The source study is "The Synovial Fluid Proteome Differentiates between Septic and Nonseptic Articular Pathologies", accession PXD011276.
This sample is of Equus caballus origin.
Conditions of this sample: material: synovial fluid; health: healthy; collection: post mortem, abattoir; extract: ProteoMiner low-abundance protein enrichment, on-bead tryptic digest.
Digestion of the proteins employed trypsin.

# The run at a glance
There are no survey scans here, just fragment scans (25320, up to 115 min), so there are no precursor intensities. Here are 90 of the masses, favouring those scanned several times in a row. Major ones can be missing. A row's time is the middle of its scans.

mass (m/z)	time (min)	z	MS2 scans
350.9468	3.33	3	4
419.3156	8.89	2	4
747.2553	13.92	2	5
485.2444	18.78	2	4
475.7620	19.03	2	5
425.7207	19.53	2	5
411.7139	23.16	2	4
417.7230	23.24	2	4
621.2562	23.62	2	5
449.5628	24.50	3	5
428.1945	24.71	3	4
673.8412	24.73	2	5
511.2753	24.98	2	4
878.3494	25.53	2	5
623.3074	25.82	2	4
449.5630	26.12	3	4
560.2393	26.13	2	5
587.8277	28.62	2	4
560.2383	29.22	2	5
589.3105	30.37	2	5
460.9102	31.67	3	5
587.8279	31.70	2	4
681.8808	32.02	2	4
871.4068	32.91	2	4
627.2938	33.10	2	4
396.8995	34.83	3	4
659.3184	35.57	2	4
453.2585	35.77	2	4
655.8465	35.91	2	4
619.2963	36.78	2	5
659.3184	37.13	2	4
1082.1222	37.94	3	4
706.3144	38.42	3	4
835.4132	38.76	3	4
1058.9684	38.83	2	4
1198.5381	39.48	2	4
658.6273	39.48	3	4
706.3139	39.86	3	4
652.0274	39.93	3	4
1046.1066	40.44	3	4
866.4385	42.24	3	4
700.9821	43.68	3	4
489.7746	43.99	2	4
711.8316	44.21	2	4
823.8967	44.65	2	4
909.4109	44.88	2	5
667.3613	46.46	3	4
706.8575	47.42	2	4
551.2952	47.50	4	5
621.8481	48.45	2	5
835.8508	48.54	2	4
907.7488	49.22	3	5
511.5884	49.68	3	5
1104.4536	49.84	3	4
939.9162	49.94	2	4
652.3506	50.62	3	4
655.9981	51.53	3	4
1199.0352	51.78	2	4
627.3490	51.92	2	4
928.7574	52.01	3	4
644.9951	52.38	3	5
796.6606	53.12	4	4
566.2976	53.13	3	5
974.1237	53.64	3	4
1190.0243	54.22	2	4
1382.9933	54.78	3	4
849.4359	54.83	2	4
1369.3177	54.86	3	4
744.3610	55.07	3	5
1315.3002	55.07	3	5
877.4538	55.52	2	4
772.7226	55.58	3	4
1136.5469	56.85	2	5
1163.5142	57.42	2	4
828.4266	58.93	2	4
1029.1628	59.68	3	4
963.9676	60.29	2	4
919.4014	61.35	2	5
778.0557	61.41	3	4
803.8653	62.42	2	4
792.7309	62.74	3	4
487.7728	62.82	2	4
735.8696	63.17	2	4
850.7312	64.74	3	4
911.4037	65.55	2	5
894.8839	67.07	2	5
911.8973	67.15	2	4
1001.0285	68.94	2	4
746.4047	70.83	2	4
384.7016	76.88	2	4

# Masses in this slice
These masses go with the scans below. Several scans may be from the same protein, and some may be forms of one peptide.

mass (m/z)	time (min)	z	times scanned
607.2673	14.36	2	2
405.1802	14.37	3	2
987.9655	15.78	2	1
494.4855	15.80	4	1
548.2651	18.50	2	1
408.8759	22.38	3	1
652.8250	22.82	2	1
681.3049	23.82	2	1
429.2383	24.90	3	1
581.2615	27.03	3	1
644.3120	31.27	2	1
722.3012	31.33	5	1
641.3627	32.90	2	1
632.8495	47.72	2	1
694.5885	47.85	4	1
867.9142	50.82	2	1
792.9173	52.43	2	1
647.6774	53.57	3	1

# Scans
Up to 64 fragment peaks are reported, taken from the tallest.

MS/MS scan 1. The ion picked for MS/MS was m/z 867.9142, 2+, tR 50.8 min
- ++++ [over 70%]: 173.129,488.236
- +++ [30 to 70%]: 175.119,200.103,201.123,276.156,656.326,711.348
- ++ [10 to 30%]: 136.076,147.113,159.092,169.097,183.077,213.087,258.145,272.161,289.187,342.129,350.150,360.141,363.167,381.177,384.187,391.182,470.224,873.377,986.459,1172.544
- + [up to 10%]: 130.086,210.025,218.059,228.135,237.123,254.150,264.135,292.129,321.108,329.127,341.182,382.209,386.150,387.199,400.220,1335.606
Peaks accounted for:
y1: 147.113
y2: 276.156
y3: 391.182
y4: 488.236
y6: 656.326
y8: 873.377
y9: 986.459
y10: 1172.544
y11: 1335.606
b2: 201.123
b3: 272.161
b4: 400.220
y1-NH3: 130.086
y2-H2O: 258.145
y4-H2O: 470.224
b3-H2O: 254.150
b4-H2O: 382.209
a2: 173.129
int. PA: 169.097
int. AQ: 200.103
int. PD: 213.087
int. GC(cam): 218.059
int. QY-CO: 264.135
int. QY: 292.129
int. C(cam)PA: 329.127
int. PDE: 342.129
int. YW: 350.150
int. AQY: 363.167
int. PAPD: 381.177
int. GC(cam)PA: 386.150
immonium Y: 136.076
immonium W: 159.092
First choice: SIAQYWLGC(cam)PAPDEK (confidence 99%)
From: Vitronectin (VTN, F6V881)

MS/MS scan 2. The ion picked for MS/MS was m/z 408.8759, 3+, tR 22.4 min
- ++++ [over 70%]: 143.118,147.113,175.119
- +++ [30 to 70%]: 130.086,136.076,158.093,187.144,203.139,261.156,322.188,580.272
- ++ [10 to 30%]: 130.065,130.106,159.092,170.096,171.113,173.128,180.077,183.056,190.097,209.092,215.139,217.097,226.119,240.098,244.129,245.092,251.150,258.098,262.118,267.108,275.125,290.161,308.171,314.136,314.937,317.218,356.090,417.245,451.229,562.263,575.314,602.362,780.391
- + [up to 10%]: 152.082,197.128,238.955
Peaks accounted for:
y1: 175.119
y2: 322.188
y3: 451.229
y3++: 226.119
y4: 580.272
y6: 780.391
b2: 171.113
b3: 308.171
y1-NH3: 158.093
y4-H2O: 562.263
b3-H2O: 290.161
a2: 143.118
First choice: GLHHSIEEFR (confidence 99%)
From: Plectin (PLEC, A0A9L0RSR0)

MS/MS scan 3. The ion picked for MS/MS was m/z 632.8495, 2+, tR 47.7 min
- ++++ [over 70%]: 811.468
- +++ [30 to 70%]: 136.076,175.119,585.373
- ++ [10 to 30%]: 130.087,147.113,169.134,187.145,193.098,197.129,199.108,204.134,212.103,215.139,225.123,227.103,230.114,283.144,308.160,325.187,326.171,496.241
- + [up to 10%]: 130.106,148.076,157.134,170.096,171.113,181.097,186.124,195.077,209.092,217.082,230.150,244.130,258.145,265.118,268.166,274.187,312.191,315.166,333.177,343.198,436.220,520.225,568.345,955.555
Peaks accounted for:
y1: 175.119
y2: 274.187
y5: 585.373
y7: 811.468
b2: 225.123
b3: 326.171
y5-NH3: 568.345
b3-H2O: 308.160
b4-H2O: 436.220
a2: 197.129
int. PT-CO: 171.113
int. PT-H2O: 181.097
int. LT-CO: 187.145
int. PT: 199.108
int. PE-H2O: 209.092
int. TQ-H2O: 212.103
int. LT: 215.139
int. PE: 227.103
int. TQ: 230.114
int. PTL: 312.191
int. LTQ-H2O: 325.187
int. LTQ: 343.198
First choice: (pyro)-QLTQPEPTLVR (confidence 99%)
From: Drebrin-like protein (DBNL, A0A5F5PJ10)

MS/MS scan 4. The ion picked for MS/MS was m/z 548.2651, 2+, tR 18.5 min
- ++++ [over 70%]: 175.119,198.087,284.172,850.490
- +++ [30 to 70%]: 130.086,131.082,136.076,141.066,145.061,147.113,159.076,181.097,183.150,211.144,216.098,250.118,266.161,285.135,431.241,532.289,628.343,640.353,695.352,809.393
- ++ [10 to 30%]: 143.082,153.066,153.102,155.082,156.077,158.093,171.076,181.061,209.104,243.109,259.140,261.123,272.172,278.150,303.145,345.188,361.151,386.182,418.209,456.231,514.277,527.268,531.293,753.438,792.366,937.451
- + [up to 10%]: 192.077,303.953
Peaks accounted for:
y1: 147.113
y2: 284.172
y3: 431.241
y4: 532.289
y5: 695.352
y6: 809.393
y8: 937.451
b2: 159.076
b3: 216.098
y1-NH3: 130.086
y2-H2O: 266.161
y4-H2O: 514.277
y6-NH3: 792.366
b2-H2O: 141.066
b3-H2O: 198.087
a2: 131.082
int. SG: 145.061
int. GAN: 243.109
int. FH: 285.135
int. TFH: 386.182
immonium Y: 136.076
First choice: ASGANYTFHK (confidence 99%)
From: Drebrin-like protein (DBNL, A0A5F5PJ10)

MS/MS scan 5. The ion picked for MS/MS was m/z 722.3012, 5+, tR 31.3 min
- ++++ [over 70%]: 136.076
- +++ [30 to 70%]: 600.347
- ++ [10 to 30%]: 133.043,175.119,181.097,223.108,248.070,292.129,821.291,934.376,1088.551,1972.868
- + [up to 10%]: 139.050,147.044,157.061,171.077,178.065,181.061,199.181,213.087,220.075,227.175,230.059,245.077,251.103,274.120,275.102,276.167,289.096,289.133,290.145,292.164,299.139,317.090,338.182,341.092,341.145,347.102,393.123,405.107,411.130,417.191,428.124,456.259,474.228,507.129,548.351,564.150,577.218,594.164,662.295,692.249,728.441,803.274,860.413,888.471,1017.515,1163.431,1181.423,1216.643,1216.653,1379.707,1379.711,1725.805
Peaks accounted for:
y1: 175.119
y2: 276.167
y5: 600.347
y6: 728.441
y7: 888.471
y8: 1017.515
y9: 1088.551
b2: 289.133
b3: 417.191
b4: 577.218
b5: 692.249
b6: 821.291
b7: 934.376
y5-NH3++: 292.164
b6-H2O: 803.274
b9-H2O: 1163.431
int. C(cam)S-CO: 220.075
int. SY-CO: 223.108
int. C(cam)S-H2O: 230.059
int. DE: 245.077
int. C(cam)S: 248.070
int. SY: 251.103
int. LC(cam): 274.120
int. C(cam)Q: 289.096
int. YQ: 292.129
int. C(cam)AD: 347.102
int. C(cam)SY-H2O: 393.123
int. C(cam)DE: 405.107
int. C(cam)SY: 411.130
int. C(cam)C(cam)AD: 507.129
int. C(cam)QC(cam)D: 564.150
immonium C(cam): 133.043
immonium Y: 136.076
First choice: KC(cam)QC(cam)DELC(cam)SYYQSC(cam)C(cam)ADYQAEC(cam)KPQVTR (confidence 90%)
From: Vitronectin (VTN, F6V881)

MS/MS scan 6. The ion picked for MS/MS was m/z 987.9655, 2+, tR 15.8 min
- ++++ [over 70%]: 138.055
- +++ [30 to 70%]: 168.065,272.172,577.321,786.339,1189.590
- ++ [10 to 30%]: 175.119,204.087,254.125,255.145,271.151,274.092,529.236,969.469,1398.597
Peaks accounted for:
y1: 175.119
y2: 272.172
y5: 577.321
y10: 1189.590
b2: 271.151
b4: 529.236
b6: 786.339
b11: 1398.597
y2-NH3: 255.145
b2-NH3: 254.125
First choice: NREEQEPVC(cam)QQPAHPR (confidence 90%)
From: Drebrin-like protein (DBNL, A0A5F5PJ10)

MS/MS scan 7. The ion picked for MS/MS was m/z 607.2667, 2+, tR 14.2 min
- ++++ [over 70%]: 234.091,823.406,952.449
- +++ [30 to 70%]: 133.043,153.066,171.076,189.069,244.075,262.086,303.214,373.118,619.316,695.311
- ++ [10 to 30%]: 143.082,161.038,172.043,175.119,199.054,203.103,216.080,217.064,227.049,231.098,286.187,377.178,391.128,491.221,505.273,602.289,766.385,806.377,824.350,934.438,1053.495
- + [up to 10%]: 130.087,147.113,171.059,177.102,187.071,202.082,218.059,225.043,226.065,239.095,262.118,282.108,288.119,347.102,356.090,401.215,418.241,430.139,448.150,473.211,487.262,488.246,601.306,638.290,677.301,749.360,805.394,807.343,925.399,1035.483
Peaks accounted for:
y1: 147.113
y2: 303.214
y3: 418.241
y4: 505.273
y5: 619.316
y6: 766.385
y7: 823.406
y8: 952.449
y9: 1053.495
b2: 262.086
b3: 391.128
b4: 448.150
y1-NH3: 130.087
y2-NH3: 286.187
y3-NH3: 401.215
y4-H2O: 487.262
y4-NH3: 488.246
y5-H2O: 601.306
y5-NH3: 602.289
y6-NH3: 749.360
y7-H2O: 805.394
y7-NH3: 806.377
y8-H2O: 934.438
y9-H2O: 1035.483
b2-H2O: 244.075
b3-H2O: 373.118
b4-H2O: 430.139
a1: 133.043
a2: 234.091
int. EG: 187.071
int. NS: 202.082
int. TE-CO: 203.103
int. TE: 231.098
int. FN: 262.118
int. TEG: 288.119
int. NSDR: 473.211
First choice: C(cam)TEGFNSDRK (confidence 99%)
From: Vitronectin (VTN, F6V881)

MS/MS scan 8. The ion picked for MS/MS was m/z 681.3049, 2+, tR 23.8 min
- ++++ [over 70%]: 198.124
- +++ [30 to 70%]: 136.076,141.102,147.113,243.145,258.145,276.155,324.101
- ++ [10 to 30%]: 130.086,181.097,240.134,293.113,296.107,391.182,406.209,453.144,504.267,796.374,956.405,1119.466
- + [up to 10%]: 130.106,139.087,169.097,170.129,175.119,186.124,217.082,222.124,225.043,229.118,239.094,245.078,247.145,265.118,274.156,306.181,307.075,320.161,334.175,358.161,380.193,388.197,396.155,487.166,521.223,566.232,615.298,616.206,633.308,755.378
Peaks accounted for:
y1: 147.113
y2: 276.155
y3: 391.182
y4: 504.267
y5: 633.308
y6: 796.374
y7: 956.405
y8: 1119.466
b2: 243.145
b3: 406.209
y1-NH3: 130.086
y2-H2O: 258.145
y5-H2O: 615.298
b3-H2O: 388.197
int. DE-CO: 217.082
int. LD: 229.118
int. DE: 245.078
int. YE-CO: 265.118
int. YE: 293.113
int. YC(cam)-CO: 296.107
int. YC(cam): 324.101
int. ELD: 358.161
int. C(cam)YE: 453.144
int. YC(cam)Y: 487.166
int. YELD: 521.223
int. C(cam)YEL: 566.232
int. YC(cam)YE: 616.206
immonium Y: 136.076
First choice: (cam)-GKYC(cam)YELDEK (confidence 75%)
From: Vitronectin (VTN, F6V881), if the peptide is right

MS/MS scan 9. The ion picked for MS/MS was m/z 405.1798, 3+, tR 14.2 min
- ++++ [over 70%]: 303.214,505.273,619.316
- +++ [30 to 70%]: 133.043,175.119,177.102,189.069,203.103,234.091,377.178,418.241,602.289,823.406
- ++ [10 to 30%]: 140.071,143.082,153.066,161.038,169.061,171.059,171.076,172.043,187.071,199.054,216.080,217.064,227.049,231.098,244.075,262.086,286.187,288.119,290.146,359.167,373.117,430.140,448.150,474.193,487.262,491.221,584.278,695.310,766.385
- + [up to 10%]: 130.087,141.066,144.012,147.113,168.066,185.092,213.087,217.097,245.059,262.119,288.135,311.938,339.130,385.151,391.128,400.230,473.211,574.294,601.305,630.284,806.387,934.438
Same neutral mass as scan 7, in a different charge state and at about the same time. Shared peaks include that scan's b4, y1, y2, y3, y4, y5, y6 and y7.
Peaks accounted for:
y1: 147.113
y2: 303.214
y3: 418.241
y4: 505.273
y5: 619.316
y6: 766.385
y7: 823.406
b2: 262.086
b3: 391.128
b4: 448.150
y1-NH3: 130.087
y2-NH3: 286.187
y3-H2O: 400.230
y4-H2O: 487.262
y5-H2O: 601.305
y5-NH3: 602.289
y7-NH3: 806.387
y8-H2O: 934.438
b2-H2O: 244.075
b3-H2O: 373.117
b4-H2O: 430.140
a1: 133.043
a2: 234.091
int. EG-H2O: 169.061
int. EG: 187.071
int. TE-CO: 203.103
int. TE-H2O: 213.087
int. TE: 231.098
int. FN: 262.119
int. TEG: 288.119
int. SDR: 359.167
int. NSDR: 473.211
First choice: C(cam)TEGFNSDRK (confidence 99%)
From: Vitronectin (VTN, F6V881)

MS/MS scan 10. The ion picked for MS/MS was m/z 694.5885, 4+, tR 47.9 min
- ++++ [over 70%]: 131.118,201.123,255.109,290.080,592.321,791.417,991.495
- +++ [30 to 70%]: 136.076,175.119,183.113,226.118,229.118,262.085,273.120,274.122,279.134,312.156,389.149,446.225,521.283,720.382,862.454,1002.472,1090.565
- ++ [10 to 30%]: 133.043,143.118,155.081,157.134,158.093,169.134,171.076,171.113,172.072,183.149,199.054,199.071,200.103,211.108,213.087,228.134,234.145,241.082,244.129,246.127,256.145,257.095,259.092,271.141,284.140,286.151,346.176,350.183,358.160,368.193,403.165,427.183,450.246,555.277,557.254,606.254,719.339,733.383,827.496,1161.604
Peaks accounted for:
y1: 175.119
y3: 450.246
y4: 521.283
y5: 592.321
y6: 720.382
y7: 791.417
y8: 862.454
y9: 991.495
y10: 1090.565
y11: 1161.604
b2: 274.122
b3: 403.165
y1-NH3: 158.093
y2-NH3: 286.151
a2: 246.127
int. AAQ: 271.141
int. PDV: 312.156
int. EVE: 358.160
int. C(cam)EV: 389.149
int. PDVD: 427.183
int. PDVDK: 555.277
immonium C(cam): 133.043
First choice: IC(cam)EVEEGDKPDVDKAVEAAQAAFQR (confidence 99%)
From: Retinaldehyde dehydrogenase 3 (ALDH1A3, A0A9L0SS01)

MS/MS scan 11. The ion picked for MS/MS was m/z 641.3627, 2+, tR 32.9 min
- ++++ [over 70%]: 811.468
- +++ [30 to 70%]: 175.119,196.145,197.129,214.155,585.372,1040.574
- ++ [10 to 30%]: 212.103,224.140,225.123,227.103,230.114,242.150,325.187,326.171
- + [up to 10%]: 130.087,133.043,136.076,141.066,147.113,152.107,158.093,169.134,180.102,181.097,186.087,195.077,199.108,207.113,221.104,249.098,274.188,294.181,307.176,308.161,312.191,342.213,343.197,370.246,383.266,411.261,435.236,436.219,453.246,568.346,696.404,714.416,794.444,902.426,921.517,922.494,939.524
Against scan 3, the neutral mass is about 17.03 Da heavier. Shared peaks include scan 3's y1, y2, y5 and y7. Shifted by that mass: scan 3's b2 to 242.150, b3 to 343.197.
Peaks accounted for:
y1: 175.119
y2: 274.188
y5: 585.372
y6: 714.416
y7: 811.468
y8: 939.524
y9: 1040.574
b2: 242.150
b3: 343.197
y1-NH3: 158.093
y3-NH3: 370.246
y5-NH3: 568.346
y6-H2O: 696.404
y7-NH3: 794.444
y8-H2O: 921.517
y8-NH3: 922.494
b2-H2O: 224.140
b2-NH3: 225.123
b3-H2O: 325.187
b3-NH3: 326.171
b4-H2O: 453.246
a2: 214.155
int. PT-H2O: 181.097
int. PT: 199.108
int. TQ-H2O: 212.103
int. PE: 227.103
int. TQ: 230.114
int. PTL-H2O: 294.181
int. PTL: 312.191
int. PTLV: 411.261
First choice: QLTQPEPTLVR (confidence 99%)
From: Drebrin-like protein (DBNL, A0A5F5PJ10)

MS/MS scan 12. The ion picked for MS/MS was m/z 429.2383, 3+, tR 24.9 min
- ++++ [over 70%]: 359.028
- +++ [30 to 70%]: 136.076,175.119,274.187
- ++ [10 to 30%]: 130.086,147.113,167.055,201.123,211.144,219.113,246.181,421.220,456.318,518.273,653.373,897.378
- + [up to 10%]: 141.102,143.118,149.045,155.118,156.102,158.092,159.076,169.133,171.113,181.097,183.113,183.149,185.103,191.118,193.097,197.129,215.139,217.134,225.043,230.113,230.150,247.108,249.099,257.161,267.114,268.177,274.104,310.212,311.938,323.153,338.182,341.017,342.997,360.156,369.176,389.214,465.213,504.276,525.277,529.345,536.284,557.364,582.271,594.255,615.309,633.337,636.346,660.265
Peaks accounted for:
y1: 175.119
y2: 274.187
y3: 389.214
y4: 536.284
y5: 633.337
b6: 653.373
y1-NH3: 158.092
y2-NH3: 257.161
y4-H2O: 518.273
b2-NH3: 268.177
b6-NH3: 636.346
int. DPF: 360.156
int. PVGD: 369.176
First choice: KRPVGDPFDVR (confidence 99%)
From: Retinaldehyde dehydrogenase 3 (ALDH1A3, A0A9L0SS01)

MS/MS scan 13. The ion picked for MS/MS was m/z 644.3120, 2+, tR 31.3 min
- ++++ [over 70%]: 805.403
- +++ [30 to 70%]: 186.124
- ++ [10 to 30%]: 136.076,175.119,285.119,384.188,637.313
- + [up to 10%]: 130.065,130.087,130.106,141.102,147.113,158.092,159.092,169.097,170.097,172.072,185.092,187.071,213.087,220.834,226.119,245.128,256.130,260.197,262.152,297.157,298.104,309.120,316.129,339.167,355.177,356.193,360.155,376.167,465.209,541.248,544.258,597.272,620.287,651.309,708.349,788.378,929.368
Peaks accounted for:
y1: 175.119
y2: 262.152
y5: 637.313
y6: 708.349
y7: 805.403
b3: 298.104
b7: 651.309
y1-NH3: 158.092
y3-NH3: 376.167
y5-NH3: 620.287
y7-NH3: 788.378
b5-H2O: 465.209
int. PA-CO: 141.102
int. PA: 169.097
int. GK: 186.124
int. GE: 187.071
int. PF: 245.128
int. PAPFM: 544.258
First choice: (pyro)-QGEGKPAPFMSR (confidence 99%)
From: Extracellular matrix protein 1 (ECM1, F6QYS3)

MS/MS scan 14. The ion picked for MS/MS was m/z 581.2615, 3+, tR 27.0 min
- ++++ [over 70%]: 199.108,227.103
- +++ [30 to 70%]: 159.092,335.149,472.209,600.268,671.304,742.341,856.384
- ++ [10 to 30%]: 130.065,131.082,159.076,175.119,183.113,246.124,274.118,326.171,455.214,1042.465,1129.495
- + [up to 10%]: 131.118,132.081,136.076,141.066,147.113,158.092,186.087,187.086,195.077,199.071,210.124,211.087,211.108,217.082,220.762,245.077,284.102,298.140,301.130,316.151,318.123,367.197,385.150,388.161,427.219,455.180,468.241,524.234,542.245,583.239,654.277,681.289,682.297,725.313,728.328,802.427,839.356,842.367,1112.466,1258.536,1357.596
Peaks accounted for:
y1: 175.119
y2: 335.149
y3: 472.209
y4: 600.268
y5: 671.304
y6: 742.341
y7: 856.384
y8: 1042.465
y9: 1129.495
y10: 1258.536
y11: 1357.596
b2: 159.076
y1-NH3: 158.092
y2-NH3: 318.123
y3-NH3: 455.180
y4-NH3: 583.239
y5-NH3: 654.277
y6-NH3: 725.313
y7-NH3: 839.356
y9-NH3: 1112.466
b2-H2O: 141.066
a2: 131.082
int. NA: 186.087
int. ES-H2O: 199.071
int. TP: 199.108
int. ES: 217.082
int. PE: 227.103
int. SW-CO: 246.124
int. SW: 274.118
int. VES-H2O: 298.140
int. WN: 301.130
int. VES: 316.151
int. PEV: 326.171
int. SWN: 388.161
int. TPEV: 427.219
int. PEVE: 455.214
int. PEVES: 542.245
int. PEVESW: 728.328
immonium W: 159.092
First choice: GTPEVESWNAAQHC(cam)R (confidence 99%)
From: Extracellular matrix protein 1 (ECM1, F6QYS3)

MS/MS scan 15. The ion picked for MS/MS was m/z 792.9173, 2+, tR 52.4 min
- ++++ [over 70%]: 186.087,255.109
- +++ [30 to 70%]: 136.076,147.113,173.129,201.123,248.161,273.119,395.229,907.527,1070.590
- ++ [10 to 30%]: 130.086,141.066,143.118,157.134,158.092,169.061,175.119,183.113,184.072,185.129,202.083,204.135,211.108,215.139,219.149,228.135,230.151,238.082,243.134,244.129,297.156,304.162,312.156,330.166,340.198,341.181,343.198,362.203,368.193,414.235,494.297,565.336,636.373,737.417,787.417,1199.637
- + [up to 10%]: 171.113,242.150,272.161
Peaks accounted for:
y1: 147.113
y2: 248.161
y3: 395.229
y4: 494.297
y5: 565.336
y6: 636.373
y7: 737.417
y9: 907.527
y10: 1070.590
y11: 1199.637
b2: 186.087
b3: 273.119
y1-NH3: 130.086
y2-H2O: 230.151
b2-NH3: 169.061
b3-H2O: 255.109
b4-H2O: 368.193
a2: 158.092
int. GL-CO: 143.118
int. GL: 171.113
int. SL-CO: 173.129
int. SL-H2O: 183.113
int. NS-H2O: 184.072
int. SL: 201.123
int. NS: 202.083
int. LT: 215.139
int. AAV: 242.150
int. LE: 243.134
int. TAA: 244.129
int. GLT: 272.161
int. SLE-H2O: 312.156
int. SLE: 330.166
int. GLTA: 343.198
immonium Y: 136.076
First choice: ANSLEYGLTAAVFTK (confidence 99%)
From: Retinaldehyde dehydrogenase 3 (ALDH1A3, A0A9L0SS01)

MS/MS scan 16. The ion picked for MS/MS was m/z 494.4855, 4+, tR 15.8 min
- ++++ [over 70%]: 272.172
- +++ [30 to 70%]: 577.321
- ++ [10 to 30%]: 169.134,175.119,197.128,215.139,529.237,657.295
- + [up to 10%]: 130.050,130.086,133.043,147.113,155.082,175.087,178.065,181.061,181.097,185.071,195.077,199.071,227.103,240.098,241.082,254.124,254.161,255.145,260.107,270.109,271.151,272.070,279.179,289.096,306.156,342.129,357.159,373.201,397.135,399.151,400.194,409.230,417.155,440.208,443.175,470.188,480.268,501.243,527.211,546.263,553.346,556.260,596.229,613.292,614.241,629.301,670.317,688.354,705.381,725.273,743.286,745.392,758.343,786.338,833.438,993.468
Same neutral mass as scan 6, at another charge and at about the same time. Recurring here: that scan's b2, b4, b6, y1, y2 and y5.
Peaks accounted for:
y1: 175.119
y2: 272.172
y3: 409.230
y4: 480.268
y5: 577.321
y6: 705.381
y7: 833.438
y8: 993.468
b2: 271.151
b3: 400.194
b4: 529.237
b5: 657.295
b6: 786.338
y2-H2O: 254.161
y2-NH3: 255.145
y6-NH3: 688.354
b2-NH3: 254.124
a4: 501.243
a5: 629.301
a6: 758.343
int. PV-CO: 169.134
int. PV: 197.128
int. EP: 227.103
int. VC(cam): 260.107
int. C(cam)Q: 289.096
int. PAH: 306.156
int. PVC(cam): 357.159
int. C(cam)QQ: 417.155
immonium C(cam): 133.043
First choice: NREEQEPVC(cam)QQPAHPR (confidence 99%)
From: Drebrin-like protein (DBNL, A0A5F5PJ10)

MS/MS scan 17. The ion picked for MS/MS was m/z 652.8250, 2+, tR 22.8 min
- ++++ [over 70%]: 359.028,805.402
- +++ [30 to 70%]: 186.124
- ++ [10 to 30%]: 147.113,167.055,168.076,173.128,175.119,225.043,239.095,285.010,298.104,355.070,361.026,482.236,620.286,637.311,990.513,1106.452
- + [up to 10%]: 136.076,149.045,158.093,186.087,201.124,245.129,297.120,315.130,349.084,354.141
Relative to scan 13, this peptide measures about 17.03 Da heavier. Shared peaks include that scan's y1, y5 and y7. Shifted by that mass: that scan's b3 to 315.130.
Peaks accounted for:
y1: 175.119
y5: 637.311
y7: 805.402
y9: 990.513
b2: 186.087
b3: 315.130
y5-NH3: 620.286
b2-H2O: 168.076
b3-H2O: 297.120
b3-NH3: 298.104
b4-H2O: 354.141
b5-H2O: 482.236
a2: 158.093
int. GK: 186.124
int. PF: 245.129
First choice: QGEGKPAPFMSR (confidence 90%)
From: Extracellular matrix protein 1 (ECM1, F6QYS3)

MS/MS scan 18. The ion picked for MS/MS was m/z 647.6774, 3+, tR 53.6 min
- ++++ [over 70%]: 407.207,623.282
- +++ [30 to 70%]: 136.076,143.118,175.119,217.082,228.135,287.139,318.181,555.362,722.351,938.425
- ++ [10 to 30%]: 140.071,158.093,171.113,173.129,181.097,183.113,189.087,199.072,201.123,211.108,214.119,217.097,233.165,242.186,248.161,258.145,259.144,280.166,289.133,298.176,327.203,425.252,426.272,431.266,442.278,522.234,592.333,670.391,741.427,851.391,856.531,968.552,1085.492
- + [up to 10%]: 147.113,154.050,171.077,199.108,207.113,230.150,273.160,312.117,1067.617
Peaks accounted for:
y1: 175.119
y3: 407.207
y4: 522.234
y5: 623.282
y6: 722.351
y7: 851.391
y8: 938.425
y9: 1085.492
b2: 171.113
b3: 318.181
b4: 431.266
b8: 856.531
y1-NH3: 158.093
y2-NH3: 289.133
a2: 143.118
int. TV-CO: 173.129
int. PT-H2O: 181.097
int. TV-H2O: 183.113
int. SE-CO: 189.087
int. SE-H2O: 199.072
int. PT: 199.108
int. TV: 201.123
int. SE: 217.082
int. IK: 242.186
int. PTV-H2O: 280.166
int. PTV: 298.176
int. KPTV: 426.272
First choice: GLFIKPTVFSEVTDTMR (confidence 99%)
From: Retinaldehyde dehydrogenase 3 (ALDH1A3, A0A9L0SS01)
Looks chimeric with: LNVNIADLPGLR (2+), giving b2 228.135, b3 327.203, y4 442.278, y5 555.362, y6 670.391, y7 741.427, y9 968.552, y10 1067.617

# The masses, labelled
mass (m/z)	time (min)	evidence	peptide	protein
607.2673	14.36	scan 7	C(cam)TEGFNSDRK	VTN
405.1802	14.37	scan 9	C(cam)TEGFNSDRK	VTN
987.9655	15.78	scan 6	NREEQEPVC(cam)QQPAHPR	DBNL
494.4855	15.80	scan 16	NREEQEPVC(cam)QQPAHPR	DBNL
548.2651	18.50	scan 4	ASGANYTFHK	DBNL
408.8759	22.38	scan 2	GLHHSIEEFR	PLEC
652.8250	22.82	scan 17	QGEGKPAPFMSR	ECM1
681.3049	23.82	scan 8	(cam)-GKYC(cam)YELDEK (uncertain)	VTN, if the peptide is right
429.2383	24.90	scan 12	KRPVGDPFDVR	ALDH1A3
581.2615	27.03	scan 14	GTPEVESWNAAQHC(cam)R	ECM1
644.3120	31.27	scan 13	(pyro)-QGEGKPAPFMSR	ECM1
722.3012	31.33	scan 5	KC(cam)QC(cam)DELC(cam)SYYQSC(cam)C(cam)ADYQAEC(cam)KPQVTR	VTN
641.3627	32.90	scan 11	QLTQPEPTLVR	DBNL
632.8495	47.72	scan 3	(pyro)-QLTQPEPTLVR	DBNL
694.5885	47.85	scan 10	IC(cam)EVEEGDKPDVDKAVEAAQAAFQR	ALDH1A3
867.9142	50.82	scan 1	SIAQYWLGC(cam)PAPDEK	VTN
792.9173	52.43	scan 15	ANSLEYGLTAAVFTK	ALDH1A3
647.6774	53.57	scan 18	GLFIKPTVFSEVTDTMR	ALDH1A3

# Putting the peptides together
- Scans 1, 5, 7 and 9: 3 peptides of Vitronectin (VTN, F6V881). These scans cover residues 28-64 and 471-485 of its 485 residues. Scan 8 may belong here too.
- Scans 3, 4, 6, 11 and 16: 3 peptides of Drebrin-like protein (DBNL, A0A5F5PJ10). These scans cover residues 271-280, 383-398 and 429-439 of its 565 residues.
- Scans 10, 12, 15 and 18: 4 peptides of Retinaldehyde dehydrogenase 3 (ALDH1A3, A0A9L0SS01). These scans cover residues 133-157, 413-423, 463-479 and 505-519 of its 585 residues.
- Scans 13, 14 and 17: 2 peptides of Extracellular matrix protein 1 (ECM1, F6QYS3). These scans cover residues 148-174 of its 562 residues.